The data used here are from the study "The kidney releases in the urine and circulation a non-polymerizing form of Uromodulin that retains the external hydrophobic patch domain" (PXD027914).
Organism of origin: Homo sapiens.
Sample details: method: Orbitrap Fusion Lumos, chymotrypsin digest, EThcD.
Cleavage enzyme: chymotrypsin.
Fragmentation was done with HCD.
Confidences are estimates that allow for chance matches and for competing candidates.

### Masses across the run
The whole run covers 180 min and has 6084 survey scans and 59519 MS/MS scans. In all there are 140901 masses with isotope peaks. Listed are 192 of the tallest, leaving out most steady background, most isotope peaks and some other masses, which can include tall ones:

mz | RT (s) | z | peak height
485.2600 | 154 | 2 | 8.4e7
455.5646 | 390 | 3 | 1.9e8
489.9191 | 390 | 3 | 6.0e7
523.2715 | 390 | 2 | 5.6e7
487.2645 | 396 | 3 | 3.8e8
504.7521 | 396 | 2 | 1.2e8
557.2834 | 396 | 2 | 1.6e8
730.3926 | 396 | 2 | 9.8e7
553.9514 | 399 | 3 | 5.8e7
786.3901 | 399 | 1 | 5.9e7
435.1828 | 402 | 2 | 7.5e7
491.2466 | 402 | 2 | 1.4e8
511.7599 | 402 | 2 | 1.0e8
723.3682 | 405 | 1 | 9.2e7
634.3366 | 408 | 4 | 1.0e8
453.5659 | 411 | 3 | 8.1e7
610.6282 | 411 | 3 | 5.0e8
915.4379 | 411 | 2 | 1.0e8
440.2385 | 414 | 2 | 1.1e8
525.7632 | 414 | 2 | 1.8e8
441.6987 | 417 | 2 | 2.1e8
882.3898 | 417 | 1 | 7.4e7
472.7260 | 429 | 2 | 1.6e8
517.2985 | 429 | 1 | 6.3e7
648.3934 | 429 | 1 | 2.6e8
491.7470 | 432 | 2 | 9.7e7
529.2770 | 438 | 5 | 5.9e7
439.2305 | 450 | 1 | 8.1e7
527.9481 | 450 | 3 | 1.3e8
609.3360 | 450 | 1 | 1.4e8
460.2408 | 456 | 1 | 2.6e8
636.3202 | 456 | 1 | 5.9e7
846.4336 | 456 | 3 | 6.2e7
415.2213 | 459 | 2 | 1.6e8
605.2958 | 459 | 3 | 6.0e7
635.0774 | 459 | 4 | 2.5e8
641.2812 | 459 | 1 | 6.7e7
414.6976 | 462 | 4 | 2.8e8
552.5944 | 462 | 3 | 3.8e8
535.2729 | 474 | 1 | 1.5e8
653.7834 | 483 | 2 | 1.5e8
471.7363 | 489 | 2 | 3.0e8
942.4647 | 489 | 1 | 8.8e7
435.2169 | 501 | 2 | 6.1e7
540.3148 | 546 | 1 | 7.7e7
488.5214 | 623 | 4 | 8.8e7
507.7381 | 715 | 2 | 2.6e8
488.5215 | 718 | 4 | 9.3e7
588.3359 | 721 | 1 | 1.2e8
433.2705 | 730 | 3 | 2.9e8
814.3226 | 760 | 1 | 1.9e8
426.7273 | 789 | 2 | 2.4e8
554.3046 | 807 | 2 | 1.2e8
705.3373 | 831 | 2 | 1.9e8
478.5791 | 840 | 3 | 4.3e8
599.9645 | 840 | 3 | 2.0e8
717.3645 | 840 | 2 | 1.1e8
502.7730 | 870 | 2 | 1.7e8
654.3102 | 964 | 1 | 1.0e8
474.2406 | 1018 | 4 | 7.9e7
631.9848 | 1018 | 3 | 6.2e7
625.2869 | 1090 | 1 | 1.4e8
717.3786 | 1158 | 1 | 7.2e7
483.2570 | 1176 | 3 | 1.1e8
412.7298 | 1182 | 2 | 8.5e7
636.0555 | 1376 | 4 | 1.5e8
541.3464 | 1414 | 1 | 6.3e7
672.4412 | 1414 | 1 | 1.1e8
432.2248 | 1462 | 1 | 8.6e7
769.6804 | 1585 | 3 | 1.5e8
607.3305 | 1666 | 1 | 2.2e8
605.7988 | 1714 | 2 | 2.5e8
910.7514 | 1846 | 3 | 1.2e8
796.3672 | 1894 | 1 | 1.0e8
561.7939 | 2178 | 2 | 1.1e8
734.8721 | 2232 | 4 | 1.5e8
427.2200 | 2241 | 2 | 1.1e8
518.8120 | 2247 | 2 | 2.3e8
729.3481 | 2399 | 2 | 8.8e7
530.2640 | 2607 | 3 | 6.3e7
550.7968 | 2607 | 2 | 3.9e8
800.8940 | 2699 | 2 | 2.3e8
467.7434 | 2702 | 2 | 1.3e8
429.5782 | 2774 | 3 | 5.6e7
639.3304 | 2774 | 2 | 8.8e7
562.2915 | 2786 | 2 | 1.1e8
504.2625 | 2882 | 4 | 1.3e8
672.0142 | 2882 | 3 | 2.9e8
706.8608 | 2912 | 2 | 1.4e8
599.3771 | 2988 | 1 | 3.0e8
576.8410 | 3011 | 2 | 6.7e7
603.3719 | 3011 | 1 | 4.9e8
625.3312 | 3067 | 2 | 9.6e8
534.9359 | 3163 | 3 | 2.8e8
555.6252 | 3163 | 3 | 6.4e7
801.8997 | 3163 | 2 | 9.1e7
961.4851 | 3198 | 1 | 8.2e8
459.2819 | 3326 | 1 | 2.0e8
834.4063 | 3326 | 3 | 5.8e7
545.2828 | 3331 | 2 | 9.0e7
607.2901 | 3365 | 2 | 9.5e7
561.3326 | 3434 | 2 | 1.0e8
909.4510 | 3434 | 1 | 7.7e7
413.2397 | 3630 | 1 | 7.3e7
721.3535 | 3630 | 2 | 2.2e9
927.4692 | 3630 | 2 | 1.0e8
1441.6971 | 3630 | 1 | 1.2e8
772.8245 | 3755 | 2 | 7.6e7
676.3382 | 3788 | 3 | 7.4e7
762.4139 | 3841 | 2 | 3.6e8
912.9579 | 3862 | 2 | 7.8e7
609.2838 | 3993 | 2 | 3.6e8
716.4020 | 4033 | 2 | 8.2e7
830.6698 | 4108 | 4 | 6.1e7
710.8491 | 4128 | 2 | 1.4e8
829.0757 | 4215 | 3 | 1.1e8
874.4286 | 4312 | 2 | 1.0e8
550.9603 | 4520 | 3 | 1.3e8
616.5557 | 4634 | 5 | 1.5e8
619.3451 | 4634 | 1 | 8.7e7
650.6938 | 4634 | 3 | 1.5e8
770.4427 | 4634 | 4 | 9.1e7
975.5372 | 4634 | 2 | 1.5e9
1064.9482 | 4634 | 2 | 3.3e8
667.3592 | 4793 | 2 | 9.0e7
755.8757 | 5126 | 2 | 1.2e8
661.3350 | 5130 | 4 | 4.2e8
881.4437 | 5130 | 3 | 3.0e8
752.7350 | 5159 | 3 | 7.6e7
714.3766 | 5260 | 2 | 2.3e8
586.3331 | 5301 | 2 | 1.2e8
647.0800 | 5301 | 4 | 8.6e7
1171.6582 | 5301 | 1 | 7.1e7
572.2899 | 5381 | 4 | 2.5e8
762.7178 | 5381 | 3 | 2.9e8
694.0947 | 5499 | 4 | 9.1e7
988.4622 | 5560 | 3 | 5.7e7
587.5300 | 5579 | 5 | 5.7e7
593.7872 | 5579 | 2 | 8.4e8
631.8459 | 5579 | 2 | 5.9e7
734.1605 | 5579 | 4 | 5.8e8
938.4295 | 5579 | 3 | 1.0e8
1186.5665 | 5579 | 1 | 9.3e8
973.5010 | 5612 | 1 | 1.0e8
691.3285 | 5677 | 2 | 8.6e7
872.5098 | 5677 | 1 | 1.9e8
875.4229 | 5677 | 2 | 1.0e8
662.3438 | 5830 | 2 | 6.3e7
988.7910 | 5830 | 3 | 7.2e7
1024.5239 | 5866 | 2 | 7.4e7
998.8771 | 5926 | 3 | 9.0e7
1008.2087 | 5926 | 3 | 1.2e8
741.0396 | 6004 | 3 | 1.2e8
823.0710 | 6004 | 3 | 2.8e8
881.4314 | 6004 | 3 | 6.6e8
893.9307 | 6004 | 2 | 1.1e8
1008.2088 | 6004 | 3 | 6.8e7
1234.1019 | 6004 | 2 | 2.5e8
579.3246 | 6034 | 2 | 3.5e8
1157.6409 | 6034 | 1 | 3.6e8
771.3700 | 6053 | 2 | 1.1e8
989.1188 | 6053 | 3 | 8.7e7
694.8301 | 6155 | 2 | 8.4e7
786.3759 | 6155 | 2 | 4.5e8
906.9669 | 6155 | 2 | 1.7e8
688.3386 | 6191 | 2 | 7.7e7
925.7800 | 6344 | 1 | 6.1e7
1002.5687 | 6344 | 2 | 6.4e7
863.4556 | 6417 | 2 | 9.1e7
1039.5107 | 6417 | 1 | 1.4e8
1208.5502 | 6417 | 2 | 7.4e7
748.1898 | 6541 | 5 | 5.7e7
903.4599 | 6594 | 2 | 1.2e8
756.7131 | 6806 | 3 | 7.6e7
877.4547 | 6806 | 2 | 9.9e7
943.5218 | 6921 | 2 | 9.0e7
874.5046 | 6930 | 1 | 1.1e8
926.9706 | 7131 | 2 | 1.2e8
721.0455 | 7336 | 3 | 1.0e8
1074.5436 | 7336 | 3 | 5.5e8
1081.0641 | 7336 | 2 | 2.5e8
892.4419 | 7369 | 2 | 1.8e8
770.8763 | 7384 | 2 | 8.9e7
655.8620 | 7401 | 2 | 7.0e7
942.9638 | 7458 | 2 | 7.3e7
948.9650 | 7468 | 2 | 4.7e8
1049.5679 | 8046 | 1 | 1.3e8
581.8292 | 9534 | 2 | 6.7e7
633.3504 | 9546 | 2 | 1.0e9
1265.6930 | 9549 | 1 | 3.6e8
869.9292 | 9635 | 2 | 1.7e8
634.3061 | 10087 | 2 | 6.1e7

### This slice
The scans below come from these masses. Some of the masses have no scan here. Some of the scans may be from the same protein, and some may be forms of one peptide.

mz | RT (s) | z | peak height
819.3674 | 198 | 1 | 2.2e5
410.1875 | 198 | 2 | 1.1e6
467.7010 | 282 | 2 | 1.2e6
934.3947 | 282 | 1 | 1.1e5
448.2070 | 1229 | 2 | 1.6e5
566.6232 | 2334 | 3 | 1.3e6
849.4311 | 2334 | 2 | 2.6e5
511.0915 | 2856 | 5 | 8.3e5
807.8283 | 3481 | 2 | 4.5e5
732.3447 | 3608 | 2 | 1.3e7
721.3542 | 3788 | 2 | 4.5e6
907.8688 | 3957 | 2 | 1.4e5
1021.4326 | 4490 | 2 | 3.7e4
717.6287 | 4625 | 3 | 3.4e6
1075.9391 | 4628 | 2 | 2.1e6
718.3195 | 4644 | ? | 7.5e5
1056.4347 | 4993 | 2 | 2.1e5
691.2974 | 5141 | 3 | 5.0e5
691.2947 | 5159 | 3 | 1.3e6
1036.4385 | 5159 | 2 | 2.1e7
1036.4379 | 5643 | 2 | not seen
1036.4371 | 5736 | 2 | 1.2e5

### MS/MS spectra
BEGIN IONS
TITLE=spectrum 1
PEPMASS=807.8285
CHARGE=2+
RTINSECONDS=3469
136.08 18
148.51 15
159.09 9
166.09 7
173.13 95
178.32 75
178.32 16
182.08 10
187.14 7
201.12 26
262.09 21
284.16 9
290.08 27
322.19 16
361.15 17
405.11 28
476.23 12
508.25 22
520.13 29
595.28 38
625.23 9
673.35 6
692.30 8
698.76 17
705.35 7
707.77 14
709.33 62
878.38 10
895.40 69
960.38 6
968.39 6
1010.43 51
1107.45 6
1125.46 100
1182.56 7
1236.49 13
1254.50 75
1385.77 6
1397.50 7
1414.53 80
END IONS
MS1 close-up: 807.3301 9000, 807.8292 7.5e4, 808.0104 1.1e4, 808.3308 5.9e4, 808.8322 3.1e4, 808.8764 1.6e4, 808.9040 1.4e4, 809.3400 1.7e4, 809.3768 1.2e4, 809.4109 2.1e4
Matched peaks: 1125.46: y9, 173.13: a2, 1414.53: y11, 1254.50: y10, 895.40: y7, 709.33: y6, 1010.43: y8, 595.28: y5, 520.13: C(cam)EDD internal, 405.11: C(cam)ED internal, 290.08: C(cam)E internal, 201.12: b2, 508.25: y4, 262.09: C(cam)E-CO internal, 361.15: b3, 698.76: y11-H2O²⁺, 322.19: y2, 707.77: y11²⁺, 1236.49: y10-H2O, 878.38: y7-NH3, 159.09: W immonium, 692.30: y6-NH3, 1397.50: y11-NH3, 166.09: y1, 1107.45: y9-H2O
Putative peptide: SIC(cam)EDDWNSGERF
Probability correct: 99%
Other candidates: nothing close

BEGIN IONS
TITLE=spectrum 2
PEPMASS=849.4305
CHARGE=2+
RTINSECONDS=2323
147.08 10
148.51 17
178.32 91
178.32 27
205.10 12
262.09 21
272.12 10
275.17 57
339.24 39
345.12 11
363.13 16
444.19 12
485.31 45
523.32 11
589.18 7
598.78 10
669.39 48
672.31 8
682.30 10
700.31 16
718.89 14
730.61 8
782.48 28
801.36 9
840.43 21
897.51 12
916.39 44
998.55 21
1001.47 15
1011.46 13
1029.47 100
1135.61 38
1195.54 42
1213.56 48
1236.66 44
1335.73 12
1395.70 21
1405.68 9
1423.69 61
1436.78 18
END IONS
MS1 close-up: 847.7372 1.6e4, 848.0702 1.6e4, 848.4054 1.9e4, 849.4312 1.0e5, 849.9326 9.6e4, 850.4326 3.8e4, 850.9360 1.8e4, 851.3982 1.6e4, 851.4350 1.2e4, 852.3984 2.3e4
Matched peaks: 1029.47: b9, 1423.69: b13, 275.17: y2, 669.39: y6, 1213.56: b11, 485.31: y4, 916.39: b8, 1236.66: y11, 1195.54: b11-H2O, 339.24: PLK internal, 1135.61: y10, 782.48: y7, 998.55: y9, 1395.70: a13, 840.43: precursor-H2O²⁺, 262.09: b2, 1436.78: y13, 700.31: b6, 363.13: b3, 1001.47: a9, 718.89: y13²⁺, 1011.46: b9-H2O, 444.19: b4-H2O, 897.51: y8, 1335.73: y12, 345.12: b3-H2O, 523.32: PSPLK internal, 147.08: y1, 682.30: b6-H2O, 801.36: b7, 1405.68: b13-H2O, 672.31: a6
Putative peptide: TC(cam)TVTHTDLPSPLKQ
Probability correct: 99%
Other candidates: nothing close

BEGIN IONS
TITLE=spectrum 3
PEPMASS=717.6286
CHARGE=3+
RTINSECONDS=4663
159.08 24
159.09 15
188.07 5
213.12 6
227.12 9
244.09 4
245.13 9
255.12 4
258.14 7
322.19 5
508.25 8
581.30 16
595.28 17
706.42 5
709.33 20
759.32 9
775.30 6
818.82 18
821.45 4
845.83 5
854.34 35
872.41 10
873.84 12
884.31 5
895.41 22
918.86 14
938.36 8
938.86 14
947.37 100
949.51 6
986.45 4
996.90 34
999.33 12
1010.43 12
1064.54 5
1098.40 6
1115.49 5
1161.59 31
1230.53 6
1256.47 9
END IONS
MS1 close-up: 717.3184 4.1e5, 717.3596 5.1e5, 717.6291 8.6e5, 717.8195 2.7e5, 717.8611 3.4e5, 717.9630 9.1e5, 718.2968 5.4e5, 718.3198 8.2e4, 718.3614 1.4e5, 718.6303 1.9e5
Compared with scan 1, this peptide measures about 536.22 Da heavier. Recurring here: scan 1's y2, y4, y5, y6, y7 and y8.
Matched peaks: 947.37: y16²⁺, 854.34: y14²⁺, 996.90: y17²⁺, 159.08: b2, 895.41: y7, 709.33: y6, 818.82: y13²⁺, 595.28: y5, 159.09: W immonium, 938.86: y16-NH3²⁺, 918.86: y15²⁺, 1010.43: y8, 1256.47: b12, 938.36: y16-H2O²⁺, 508.25: y4, 258.14: b3, 775.30: y12²⁺, 845.83: y14-NH3²⁺, 322.19: y2
Putative peptide: SAVGEASIC(cam)EDDWNSGERF with a sodium ion in place of a proton (+21.982 Da); the site is not settled
Probability correct: 90%
Other candidates: nothing close

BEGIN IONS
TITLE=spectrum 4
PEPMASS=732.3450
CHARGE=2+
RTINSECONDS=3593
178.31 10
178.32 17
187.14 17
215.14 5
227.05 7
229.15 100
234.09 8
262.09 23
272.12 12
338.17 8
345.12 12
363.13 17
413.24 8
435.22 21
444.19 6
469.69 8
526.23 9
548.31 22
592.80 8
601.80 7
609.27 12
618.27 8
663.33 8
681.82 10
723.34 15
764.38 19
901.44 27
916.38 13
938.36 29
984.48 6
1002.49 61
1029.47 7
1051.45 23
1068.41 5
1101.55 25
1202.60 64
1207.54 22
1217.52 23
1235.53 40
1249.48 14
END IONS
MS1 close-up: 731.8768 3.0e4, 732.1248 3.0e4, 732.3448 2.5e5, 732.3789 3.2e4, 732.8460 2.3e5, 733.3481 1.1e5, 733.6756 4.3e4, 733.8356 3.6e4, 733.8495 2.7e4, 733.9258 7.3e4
Against scan 2, the neutral mass is about 234.17 Da lighter. The peaks in common include scan 2's b2 and b3. Shifted by that mass: scan 2's y8 to 663.33 (y6 here), y9 to 764.38 (y7 here), y10 to 901.44 (y8 here), y11 to 1002.49 (y9 here), y12 to 1101.55 (y10 here).
Matched peaks: 229.15: y2, 1202.60: y11, 1002.49: y9, 1235.53: b11, 938.36: b8, 901.44: y8, 1101.55: y10, 1051.45: b9, 262.09: b2, 1217.52: b11-H2O, 1207.54: a11, 764.38: y7, 363.13: b3, 723.34: precursor-H2O²⁺, 345.12: b3-H2O, 609.27: b11-H2O²⁺, 681.82: y12²⁺, 526.23: b9²⁺, 663.33: y6, 618.27: b11²⁺, 413.24: y4, 234.09: a2, 592.80: y11-H2O²⁺, 469.69: b8²⁺, 601.80: y11²⁺, 444.19: b4-H2O, 984.48: y9-H2O
Putative peptide: TC(cam)TVTHTDLPSPL + a sodium ion in place of a proton (+21.982 Da) (site open)
Probability correct: 90%
Other candidates: nothing close

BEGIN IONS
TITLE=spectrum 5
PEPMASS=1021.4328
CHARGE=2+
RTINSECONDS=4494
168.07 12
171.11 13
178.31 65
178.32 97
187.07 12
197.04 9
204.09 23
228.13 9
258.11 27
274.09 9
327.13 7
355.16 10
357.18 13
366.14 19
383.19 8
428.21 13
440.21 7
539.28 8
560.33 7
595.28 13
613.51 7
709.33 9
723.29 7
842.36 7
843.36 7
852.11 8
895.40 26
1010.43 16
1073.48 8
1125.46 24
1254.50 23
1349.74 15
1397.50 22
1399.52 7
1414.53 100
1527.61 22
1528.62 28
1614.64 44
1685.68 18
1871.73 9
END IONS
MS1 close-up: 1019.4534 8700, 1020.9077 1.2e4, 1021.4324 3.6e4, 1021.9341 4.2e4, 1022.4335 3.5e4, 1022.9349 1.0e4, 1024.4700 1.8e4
Against scan 1, this peptide measures about 427.21 Da heavier. Shared peaks include scan 1's y5, y6, y7, y8, y9, y10 and y11.
Matched peaks: 1414.53: y11, 1614.64: y13, 1528.62: y12 13C, 258.11: GEA internal, 895.40: y7, 1125.46: y9, 1254.50: y10, 1527.61: y12, 1397.50: y11-NH3, 1685.68: y14, 1010.43: y8, 171.11: b2, 357.18: b4, 428.21: b5, 595.28: y5, 187.07: GE internal, 709.33: y6, 1871.73: y16, 228.13: b3
Putative peptide: AVGEASIC(cam)EDDWNSGERF
Probability correct: 99%
Other candidates: nothing close

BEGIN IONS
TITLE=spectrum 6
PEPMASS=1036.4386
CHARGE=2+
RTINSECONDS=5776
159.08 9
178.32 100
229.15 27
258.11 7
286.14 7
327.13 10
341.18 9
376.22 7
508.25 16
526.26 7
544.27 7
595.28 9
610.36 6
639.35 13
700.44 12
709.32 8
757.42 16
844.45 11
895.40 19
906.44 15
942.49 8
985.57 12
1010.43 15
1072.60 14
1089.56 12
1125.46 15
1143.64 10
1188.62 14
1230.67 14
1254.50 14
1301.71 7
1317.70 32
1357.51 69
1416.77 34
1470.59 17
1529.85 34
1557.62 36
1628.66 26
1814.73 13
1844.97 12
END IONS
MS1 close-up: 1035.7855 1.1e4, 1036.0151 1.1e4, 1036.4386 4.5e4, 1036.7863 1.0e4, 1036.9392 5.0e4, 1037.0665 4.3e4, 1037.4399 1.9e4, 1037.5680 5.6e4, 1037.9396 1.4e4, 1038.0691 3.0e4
Relative to scan 5, the neutral mass is about 30.01 Da heavier. Shared peaks include scan 5's y5, y6, y7, y8, y9 and y10. Moved by the same mass: that scan's y12 to 1557.62 (y13 here).
Matched peaks: 1357.51: y11, 1557.62: y13, 1628.66: y14, 895.40: y7, 1470.59: y12, 508.25: y4, 1010.43: y8, 1125.46: y9, 1254.50: y10, 1814.73: y16, 595.28: y5, 159.08: b2, 709.32: y6, 258.11: GEA internal, 286.14: VGE internal
Putative peptide: SAVGEASICEDDWNSGERF
Probability correct: 99%
Other candidates: nothing close

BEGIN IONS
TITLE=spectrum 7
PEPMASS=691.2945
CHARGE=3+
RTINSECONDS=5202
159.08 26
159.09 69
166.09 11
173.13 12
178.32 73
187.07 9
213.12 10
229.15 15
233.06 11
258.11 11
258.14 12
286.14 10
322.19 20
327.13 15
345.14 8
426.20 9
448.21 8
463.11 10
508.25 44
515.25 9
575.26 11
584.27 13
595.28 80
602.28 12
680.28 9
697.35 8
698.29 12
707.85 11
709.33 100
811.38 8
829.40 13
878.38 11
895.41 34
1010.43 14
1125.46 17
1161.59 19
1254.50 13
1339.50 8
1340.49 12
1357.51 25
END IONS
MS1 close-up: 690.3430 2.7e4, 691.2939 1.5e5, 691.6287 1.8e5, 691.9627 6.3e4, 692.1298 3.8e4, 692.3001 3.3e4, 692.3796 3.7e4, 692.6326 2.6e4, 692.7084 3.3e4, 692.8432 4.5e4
Same neutral mass as scan 6, at another charge, but 10 min earlier. The peaks in common include scan 6's y4, y5, y6, y7, y8, y9, y10 and y11.
Matched peaks: 709.33: y6, 595.28: y5, 159.09: W immonium, 508.25: y4, 895.41: y7, 159.08: b2, 1357.51: y11, 322.19: y2, 1125.46: y9, 1010.43: y8, 584.27: b7-H2O, 1254.50: y10, 1340.49: y11-NH3, 258.14: b3, 602.28: b7, 258.11: GEA internal, 878.38: y7-NH3, 233.06: CE internal, 166.09: y1, 463.11: CEDD internal, 286.14: VGE internal, 187.07: GE internal, 426.20: b5-H2O, 515.25: b6, 1339.50: y11-H2O, 345.14: GEAS internal, 697.35: b8-H2O
Putative peptide: SAVGEASICEDDWNSGERF
Probability correct: 99%
Other candidates: nothing close

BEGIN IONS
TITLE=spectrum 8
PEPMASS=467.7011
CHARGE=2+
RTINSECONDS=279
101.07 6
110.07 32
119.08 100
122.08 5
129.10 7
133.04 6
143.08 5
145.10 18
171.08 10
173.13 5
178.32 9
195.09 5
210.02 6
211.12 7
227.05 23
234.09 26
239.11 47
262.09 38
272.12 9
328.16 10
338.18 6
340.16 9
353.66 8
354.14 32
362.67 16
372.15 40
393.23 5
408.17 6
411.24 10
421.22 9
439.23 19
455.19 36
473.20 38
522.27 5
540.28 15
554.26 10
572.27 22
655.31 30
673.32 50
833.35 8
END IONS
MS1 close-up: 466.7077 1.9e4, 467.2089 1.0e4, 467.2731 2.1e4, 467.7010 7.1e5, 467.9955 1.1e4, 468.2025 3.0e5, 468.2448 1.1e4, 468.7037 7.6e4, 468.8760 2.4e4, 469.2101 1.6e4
Against scan 2, the neutral mass is about 763.46 Da lighter. Recurring here: scan 2's b2. Moved by the same mass: that scan's y10 to 372.15 (y3 here), y11 to 473.20 (y4 here), y12 to 572.27 (y5 here), y13 to 673.32 (y6 here).
Matched peaks: 673.32: y6, 239.11: TH internal, 372.15: y3, 262.09: b2, 473.20: y4, 455.19: y4-H2O, 110.07: H immonium, 354.14: y3-H2O, 655.31: y6-H2O, 234.09: a2, 572.27: y5, 439.23: TVTH internal, 328.16: y6-H2O²⁺, 554.26: y5-H2O, 340.16: THT internal, 833.35: y7, 211.12: TH-CO internal, 133.04: C(cam) immonium, 338.18: VTH internal, 408.17: y7-H2O²⁺
Putative peptide: TC(cam)TVTHTD
Probability correct: 99%
Other candidates: nothing close

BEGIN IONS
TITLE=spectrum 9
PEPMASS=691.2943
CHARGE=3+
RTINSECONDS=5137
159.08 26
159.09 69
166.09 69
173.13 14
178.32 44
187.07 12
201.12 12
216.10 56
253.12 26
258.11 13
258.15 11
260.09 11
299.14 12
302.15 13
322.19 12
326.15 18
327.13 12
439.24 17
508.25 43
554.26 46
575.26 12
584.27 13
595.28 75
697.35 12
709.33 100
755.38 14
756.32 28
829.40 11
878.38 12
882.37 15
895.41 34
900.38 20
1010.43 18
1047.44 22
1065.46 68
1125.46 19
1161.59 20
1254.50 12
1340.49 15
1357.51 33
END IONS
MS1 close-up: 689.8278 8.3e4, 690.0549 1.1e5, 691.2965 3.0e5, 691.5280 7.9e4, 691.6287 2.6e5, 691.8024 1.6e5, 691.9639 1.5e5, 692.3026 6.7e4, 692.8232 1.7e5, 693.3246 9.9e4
The same precursor as scan 7. Recurring here: that scan's y4, y5, y6, y7, y8, y9, y10 and y11.
Matched peaks: 709.33: y6, 595.28: y5, 166.09: y1, 159.09: W immonium, 508.25: y4, 895.41: y7, 1357.51: y11, 159.08: b2, 1125.46: y9, 1010.43: y8, 1340.49: y11-NH3, 173.13: SI-CO internal, 258.11: GEA internal, 584.27: b7-H2O, 322.19: y2, 878.38: y7-NH3, 187.07: GE internal, 1254.50: y10, 201.12: SI internal, 697.35: b8-H2O, 258.15: b3
Putative peptide: SAVGEASICEDDWNSGERF
Probability correct: 99%
Other candidates: nothing close

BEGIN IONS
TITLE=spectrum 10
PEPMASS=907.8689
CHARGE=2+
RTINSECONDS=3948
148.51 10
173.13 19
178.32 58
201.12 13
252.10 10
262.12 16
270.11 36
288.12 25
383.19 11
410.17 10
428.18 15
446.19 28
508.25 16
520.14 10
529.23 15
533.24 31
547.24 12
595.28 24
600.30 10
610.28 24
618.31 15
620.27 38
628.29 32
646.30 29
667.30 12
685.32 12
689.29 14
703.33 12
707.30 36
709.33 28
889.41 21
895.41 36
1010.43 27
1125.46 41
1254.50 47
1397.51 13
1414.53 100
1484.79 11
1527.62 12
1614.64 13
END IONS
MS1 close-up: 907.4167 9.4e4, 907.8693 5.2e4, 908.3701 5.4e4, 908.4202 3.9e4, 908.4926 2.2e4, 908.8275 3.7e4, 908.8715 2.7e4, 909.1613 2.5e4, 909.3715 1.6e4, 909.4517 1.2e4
Compared with scan 1, this peptide measures about 200.08 Da heavier. Shared peaks include that scan's y4, y5, y6, y7, y8, y9, y10 and y11.
Matched peaks: 1414.53: y11, 1254.50: y10, 1125.46: y9, 270.11: b3-H2O, 895.41: y7, 709.33: y6, 1010.43: y8, 288.12: b3, 595.28: y5, 173.13: SI-CO internal, 508.25: y4, 1397.51: y11-NH3, 1614.64: y13, 201.12: SI internal, 1527.62: y12, 383.19: b4-H2O, 520.14: C(cam)EDD internal
Putative peptide: EASIC(cam)EDDWNSGERF
Probability correct: 99%
Other candidates: nothing close

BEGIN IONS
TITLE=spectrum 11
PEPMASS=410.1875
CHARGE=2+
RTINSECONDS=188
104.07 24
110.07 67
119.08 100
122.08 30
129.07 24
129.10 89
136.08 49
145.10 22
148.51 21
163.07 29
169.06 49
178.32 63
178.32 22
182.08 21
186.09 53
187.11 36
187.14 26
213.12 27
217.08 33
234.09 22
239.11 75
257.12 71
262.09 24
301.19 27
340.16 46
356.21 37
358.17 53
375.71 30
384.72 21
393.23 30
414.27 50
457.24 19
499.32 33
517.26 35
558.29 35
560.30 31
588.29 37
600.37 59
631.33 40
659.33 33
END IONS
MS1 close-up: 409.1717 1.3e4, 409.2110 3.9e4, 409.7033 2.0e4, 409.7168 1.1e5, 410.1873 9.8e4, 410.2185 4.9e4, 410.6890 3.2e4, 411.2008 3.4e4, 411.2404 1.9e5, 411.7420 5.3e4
Relative to scan 8, the neutral mass is about 115.03 Da lighter. The peaks in common include scan 8's b2. Moved by the same mass: scan 8's y3 to 257.12 (y2 here), y4 to 358.17 (y3 here), y5 to 457.24 (y4 here), y6 to 558.29 (y5 here).
Matched peaks: 239.11: y2-H2O, 257.12: y2, 110.07: H immonium, 358.17: y3, 340.16: y3-H2O, 558.29: y5, 262.09: b2, 234.09: a2, 457.24: y4
Putative peptide: TC(cam)TVTHT
Probability correct: 98%
Other candidates: nothing close

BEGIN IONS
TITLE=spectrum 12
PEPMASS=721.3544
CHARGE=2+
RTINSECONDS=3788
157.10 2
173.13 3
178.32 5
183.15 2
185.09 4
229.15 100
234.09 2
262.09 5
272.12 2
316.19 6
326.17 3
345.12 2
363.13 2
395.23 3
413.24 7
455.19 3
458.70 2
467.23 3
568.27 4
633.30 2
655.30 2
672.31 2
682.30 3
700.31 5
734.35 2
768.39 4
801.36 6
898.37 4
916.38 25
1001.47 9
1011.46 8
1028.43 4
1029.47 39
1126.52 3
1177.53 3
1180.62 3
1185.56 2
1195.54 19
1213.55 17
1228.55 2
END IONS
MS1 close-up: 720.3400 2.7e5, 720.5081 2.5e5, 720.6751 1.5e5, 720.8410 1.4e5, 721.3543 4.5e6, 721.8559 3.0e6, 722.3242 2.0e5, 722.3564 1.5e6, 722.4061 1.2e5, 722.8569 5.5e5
Compared with scan 4, this peptide measures about 21.98 Da lighter. The peaks in common include that scan's b2, b3, y2 and y4. Shifted by that mass, divided by the ion's charge: scan 4's b8 to 916.38, b8²⁺ to 458.70, b9 to 1029.47, b11 to 1213.55, y11 to 1180.62.
Matched peaks: 229.15: y2, 1029.47: b9, 916.38: b8, 1195.54: b11-H2O, 1213.55: b11, 1001.47: a9, 1011.46: b9-H2O, 413.24: y4, 316.19: y3, 801.36: b7, 700.31: b6, 262.09: b2, 185.09: PS internal, 898.37: b8-H2O, 326.17: DLP internal, 682.30: b6-H2O, 1126.52: b10, 1180.62: y11, 395.23: y4-H2O, 467.23: HTDL internal, 455.19: THTD internal, 458.70: b8²⁺, 672.31: a6, 1185.56: a11, 234.09: a2, 157.10: PS-CO internal, 345.12: b3-H2O, 363.13: b3
Putative peptide: TC(cam)TVTHTDLPSPL
Probability correct: 99%
Other candidates: nothing close

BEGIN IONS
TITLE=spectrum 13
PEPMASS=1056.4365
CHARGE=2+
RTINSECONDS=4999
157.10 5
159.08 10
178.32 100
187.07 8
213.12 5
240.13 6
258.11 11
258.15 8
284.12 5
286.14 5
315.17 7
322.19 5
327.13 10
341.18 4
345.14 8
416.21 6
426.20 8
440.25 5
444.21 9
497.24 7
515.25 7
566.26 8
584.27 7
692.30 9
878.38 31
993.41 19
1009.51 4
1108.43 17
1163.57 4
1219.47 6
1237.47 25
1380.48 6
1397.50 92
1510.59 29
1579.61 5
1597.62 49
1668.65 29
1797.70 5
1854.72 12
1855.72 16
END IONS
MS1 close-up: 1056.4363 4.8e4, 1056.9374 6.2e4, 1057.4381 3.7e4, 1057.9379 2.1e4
Compared with scan 6, this peptide measures about 40.00 Da heavier. Recurring here: that scan's b2. Moved by the same mass: scan 6's y11 to 1397.50, y12 to 1510.59, y13 to 1597.62, y14 to 1668.65, y16 to 1854.72.
Matched peaks: 1397.50: y11, 1597.62: y13, 878.38: y7, 1668.65: y14, 1510.59: y12, 1237.47: y10, 993.41: y8, 1108.43: y9, 1855.72: y16 13C, 1854.72: y16, 258.11: GEA internal, 159.08: b2, 444.21: b5, 692.30: y6, 426.20: b5-H2O, 345.14: GEAS internal, 187.07: GE internal, 258.15: b3, 515.25: b6, 315.17: b4, 497.24: b6-H2O, 584.27: b7-H2O, 240.13: b3-H2O, 416.21: a5, 1380.48: y11-NH3, 1219.47: y10-H2O, 157.10: VG internal, 1579.61: y13-H2O, 322.19: y2, 286.14: VGE internal, 1797.70: y15
Putative peptide: SAVGEASIC(cam)EDDWN(-nh3)SGERF
Probability correct: 70%
Other candidates: nothing close

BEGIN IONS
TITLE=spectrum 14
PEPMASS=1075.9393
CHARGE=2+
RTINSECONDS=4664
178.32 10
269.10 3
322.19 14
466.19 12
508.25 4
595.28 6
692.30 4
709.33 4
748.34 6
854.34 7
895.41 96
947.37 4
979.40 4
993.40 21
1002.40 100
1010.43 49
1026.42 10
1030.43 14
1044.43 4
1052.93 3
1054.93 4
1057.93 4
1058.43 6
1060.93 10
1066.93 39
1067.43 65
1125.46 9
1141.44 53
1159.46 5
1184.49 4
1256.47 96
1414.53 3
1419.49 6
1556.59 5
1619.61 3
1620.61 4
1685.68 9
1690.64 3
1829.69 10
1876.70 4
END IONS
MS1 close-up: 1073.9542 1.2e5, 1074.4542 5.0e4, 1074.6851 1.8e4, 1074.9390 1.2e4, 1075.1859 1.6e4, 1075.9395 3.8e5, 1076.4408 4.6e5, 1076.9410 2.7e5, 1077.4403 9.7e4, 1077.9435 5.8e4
Same neutral mass as scan 3, at another charge and at about the same time. A modification may sit on another residue here, which would move the fragments between the two sites. Recurring here: that scan's b12, y2, y4, y5, y6, y7, y8 and y16²⁺.
Matched peaks: 895.41: y7, 1256.47: b12, 1067.43: precursor-NH3²⁺, 1141.44: b11, 1010.43: y8, 1066.93: precursor-H2O²⁺, 993.40: b18²⁺, 322.19: y2, 466.19: b5, 1829.69: b17, 1026.42: b10, 1125.46: y9, 1685.68: y14, 595.28: y5, 1556.59: b14, 709.33: y6, 508.25: y4, 1876.70: y16-NH3, 947.37: y16²⁺, 692.30: y6-NH3, 1414.53: y11
Putative peptide: SAVGEASIC(cam)EDDWNSGERF, carrying a sodium ion in place of a proton (+21.982 Da) at an undetermined site
Probability correct: 90%
Other candidates: nothing close

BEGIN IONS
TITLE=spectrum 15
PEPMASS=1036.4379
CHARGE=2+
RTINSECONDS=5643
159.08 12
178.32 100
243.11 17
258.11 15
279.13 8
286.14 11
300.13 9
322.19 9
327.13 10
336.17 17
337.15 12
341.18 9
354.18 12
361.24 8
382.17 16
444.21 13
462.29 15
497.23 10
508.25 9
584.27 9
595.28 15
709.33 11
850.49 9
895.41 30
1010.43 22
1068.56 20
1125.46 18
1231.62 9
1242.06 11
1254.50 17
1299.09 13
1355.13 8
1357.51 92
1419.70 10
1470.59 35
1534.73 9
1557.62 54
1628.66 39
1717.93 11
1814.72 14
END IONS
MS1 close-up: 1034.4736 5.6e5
The same neutral mass as scan 9, at another charge, but 8 min later. Shared peaks include scan 9's y4, y5, y6, y7, y8, y9, y10 and y11.
Matched peaks: 1357.51: y11, 1557.62: y13, 1628.66: y14, 1470.59: y12, 895.41: y7, 1010.43: y8, 1125.46: y9, 1254.50: y10, 595.28: y5, 258.11: GEA internal, 1814.72: y16, 444.21: b5, 159.08: b2, 709.33: y6, 286.14: VGE internal, 497.23: b6-H2O, 322.19: y2, 584.27: b7-H2O, 508.25: y4
Putative peptide: SAVGEASICEDDWNSGERF
Probability correct: 99%
Other candidates: nothing close

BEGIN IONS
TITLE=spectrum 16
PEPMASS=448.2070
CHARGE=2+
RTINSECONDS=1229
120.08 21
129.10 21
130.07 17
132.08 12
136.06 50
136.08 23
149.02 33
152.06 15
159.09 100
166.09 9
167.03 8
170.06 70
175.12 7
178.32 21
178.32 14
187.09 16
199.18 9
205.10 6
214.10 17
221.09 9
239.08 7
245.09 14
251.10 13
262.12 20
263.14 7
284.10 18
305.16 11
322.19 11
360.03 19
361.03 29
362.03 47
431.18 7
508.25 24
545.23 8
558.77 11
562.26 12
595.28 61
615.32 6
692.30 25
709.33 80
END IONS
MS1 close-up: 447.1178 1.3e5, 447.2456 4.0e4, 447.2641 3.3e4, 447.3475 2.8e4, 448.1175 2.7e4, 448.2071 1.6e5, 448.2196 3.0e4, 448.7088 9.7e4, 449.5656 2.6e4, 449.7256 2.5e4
Against scan 1, the neutral mass is about 719.24 Da lighter. Shared peaks include that scan's y1, y2, y4, y5 and y6.
Matched peaks: 159.09: W immonium, 709.33: y6, 595.28: y5, 692.30: y6-NH3, 508.25: y4, 120.08: F immonium, 284.10: b2-NH3, 305.16: y2-NH3, 322.19: y2, 166.09: y1
Putative peptide: WNSGERF
Probability correct: 99%
Other candidates: nothing close

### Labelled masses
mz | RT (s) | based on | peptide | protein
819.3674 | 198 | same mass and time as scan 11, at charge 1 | TC(cam)TVTHT | IGHM (or a close relative)
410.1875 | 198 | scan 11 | TC(cam)TVTHT | IGHM (or a close relative)
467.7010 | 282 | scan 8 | TC(cam)TVTHTD | IGHM (or a close relative)
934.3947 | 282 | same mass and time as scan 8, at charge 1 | TC(cam)TVTHTD | IGHM (or a close relative)
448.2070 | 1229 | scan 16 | WNSGERF | IGHM
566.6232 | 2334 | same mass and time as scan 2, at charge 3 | TC(cam)TVTHTDLPSPLKQ | IGHM (or a close relative)
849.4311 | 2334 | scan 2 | TC(cam)TVTHTDLPSPLKQ | IGHM (or a close relative)
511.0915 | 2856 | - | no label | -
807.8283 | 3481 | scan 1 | SIC(cam)EDDWNSGERF | IGHM
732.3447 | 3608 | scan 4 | TC(cam)TVTHTDLPSPL + a sodium ion in place of a proton (+21.982 Da) (site open) | IGHM (or a close relative)
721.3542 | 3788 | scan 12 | TC(cam)TVTHTDLPSPL | IGHM (or a close relative)
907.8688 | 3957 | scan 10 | EASIC(cam)EDDWNSGERF | IGHM
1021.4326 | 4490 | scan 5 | AVGEASIC(cam)EDDWNSGERF | IGHM
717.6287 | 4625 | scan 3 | SAVGEASIC(cam)EDDWNSGERF + a sodium ion in place of a proton (+21.982 Da) (site open) | IGHM
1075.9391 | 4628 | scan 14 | SAVGEASIC(cam)EDDWNSGERF with a sodium ion in place of a proton (+21.982 Da); the site is not settled | IGHM
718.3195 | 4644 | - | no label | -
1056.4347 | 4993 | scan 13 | SAVGEASIC(cam)EDDWN(-nh3)SGERF (uncertain) | IGHM, if the peptide is right
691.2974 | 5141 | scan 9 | SAVGEASICEDDWNSGERF | IGHM
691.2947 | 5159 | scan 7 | SAVGEASICEDDWNSGERF | IGHM
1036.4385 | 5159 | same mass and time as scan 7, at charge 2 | SAVGEASICEDDWNSGERF | IGHM
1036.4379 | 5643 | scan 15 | SAVGEASICEDDWNSGERF | IGHM
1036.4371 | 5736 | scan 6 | SAVGEASICEDDWNSGERF | IGHM

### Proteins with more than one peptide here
- Scans 1, 2, 3, 4, 5, 6, 7, 8, 9, 10, 11, 12, 14, 15 and 16: 9 peptides of Immunoglobulin heavy constant mu (IGHM, P01871). These scans cover residues 283-316 of its 474 residues. 4 of the peptides could also come from a close relative. Scan 13 may belong here too.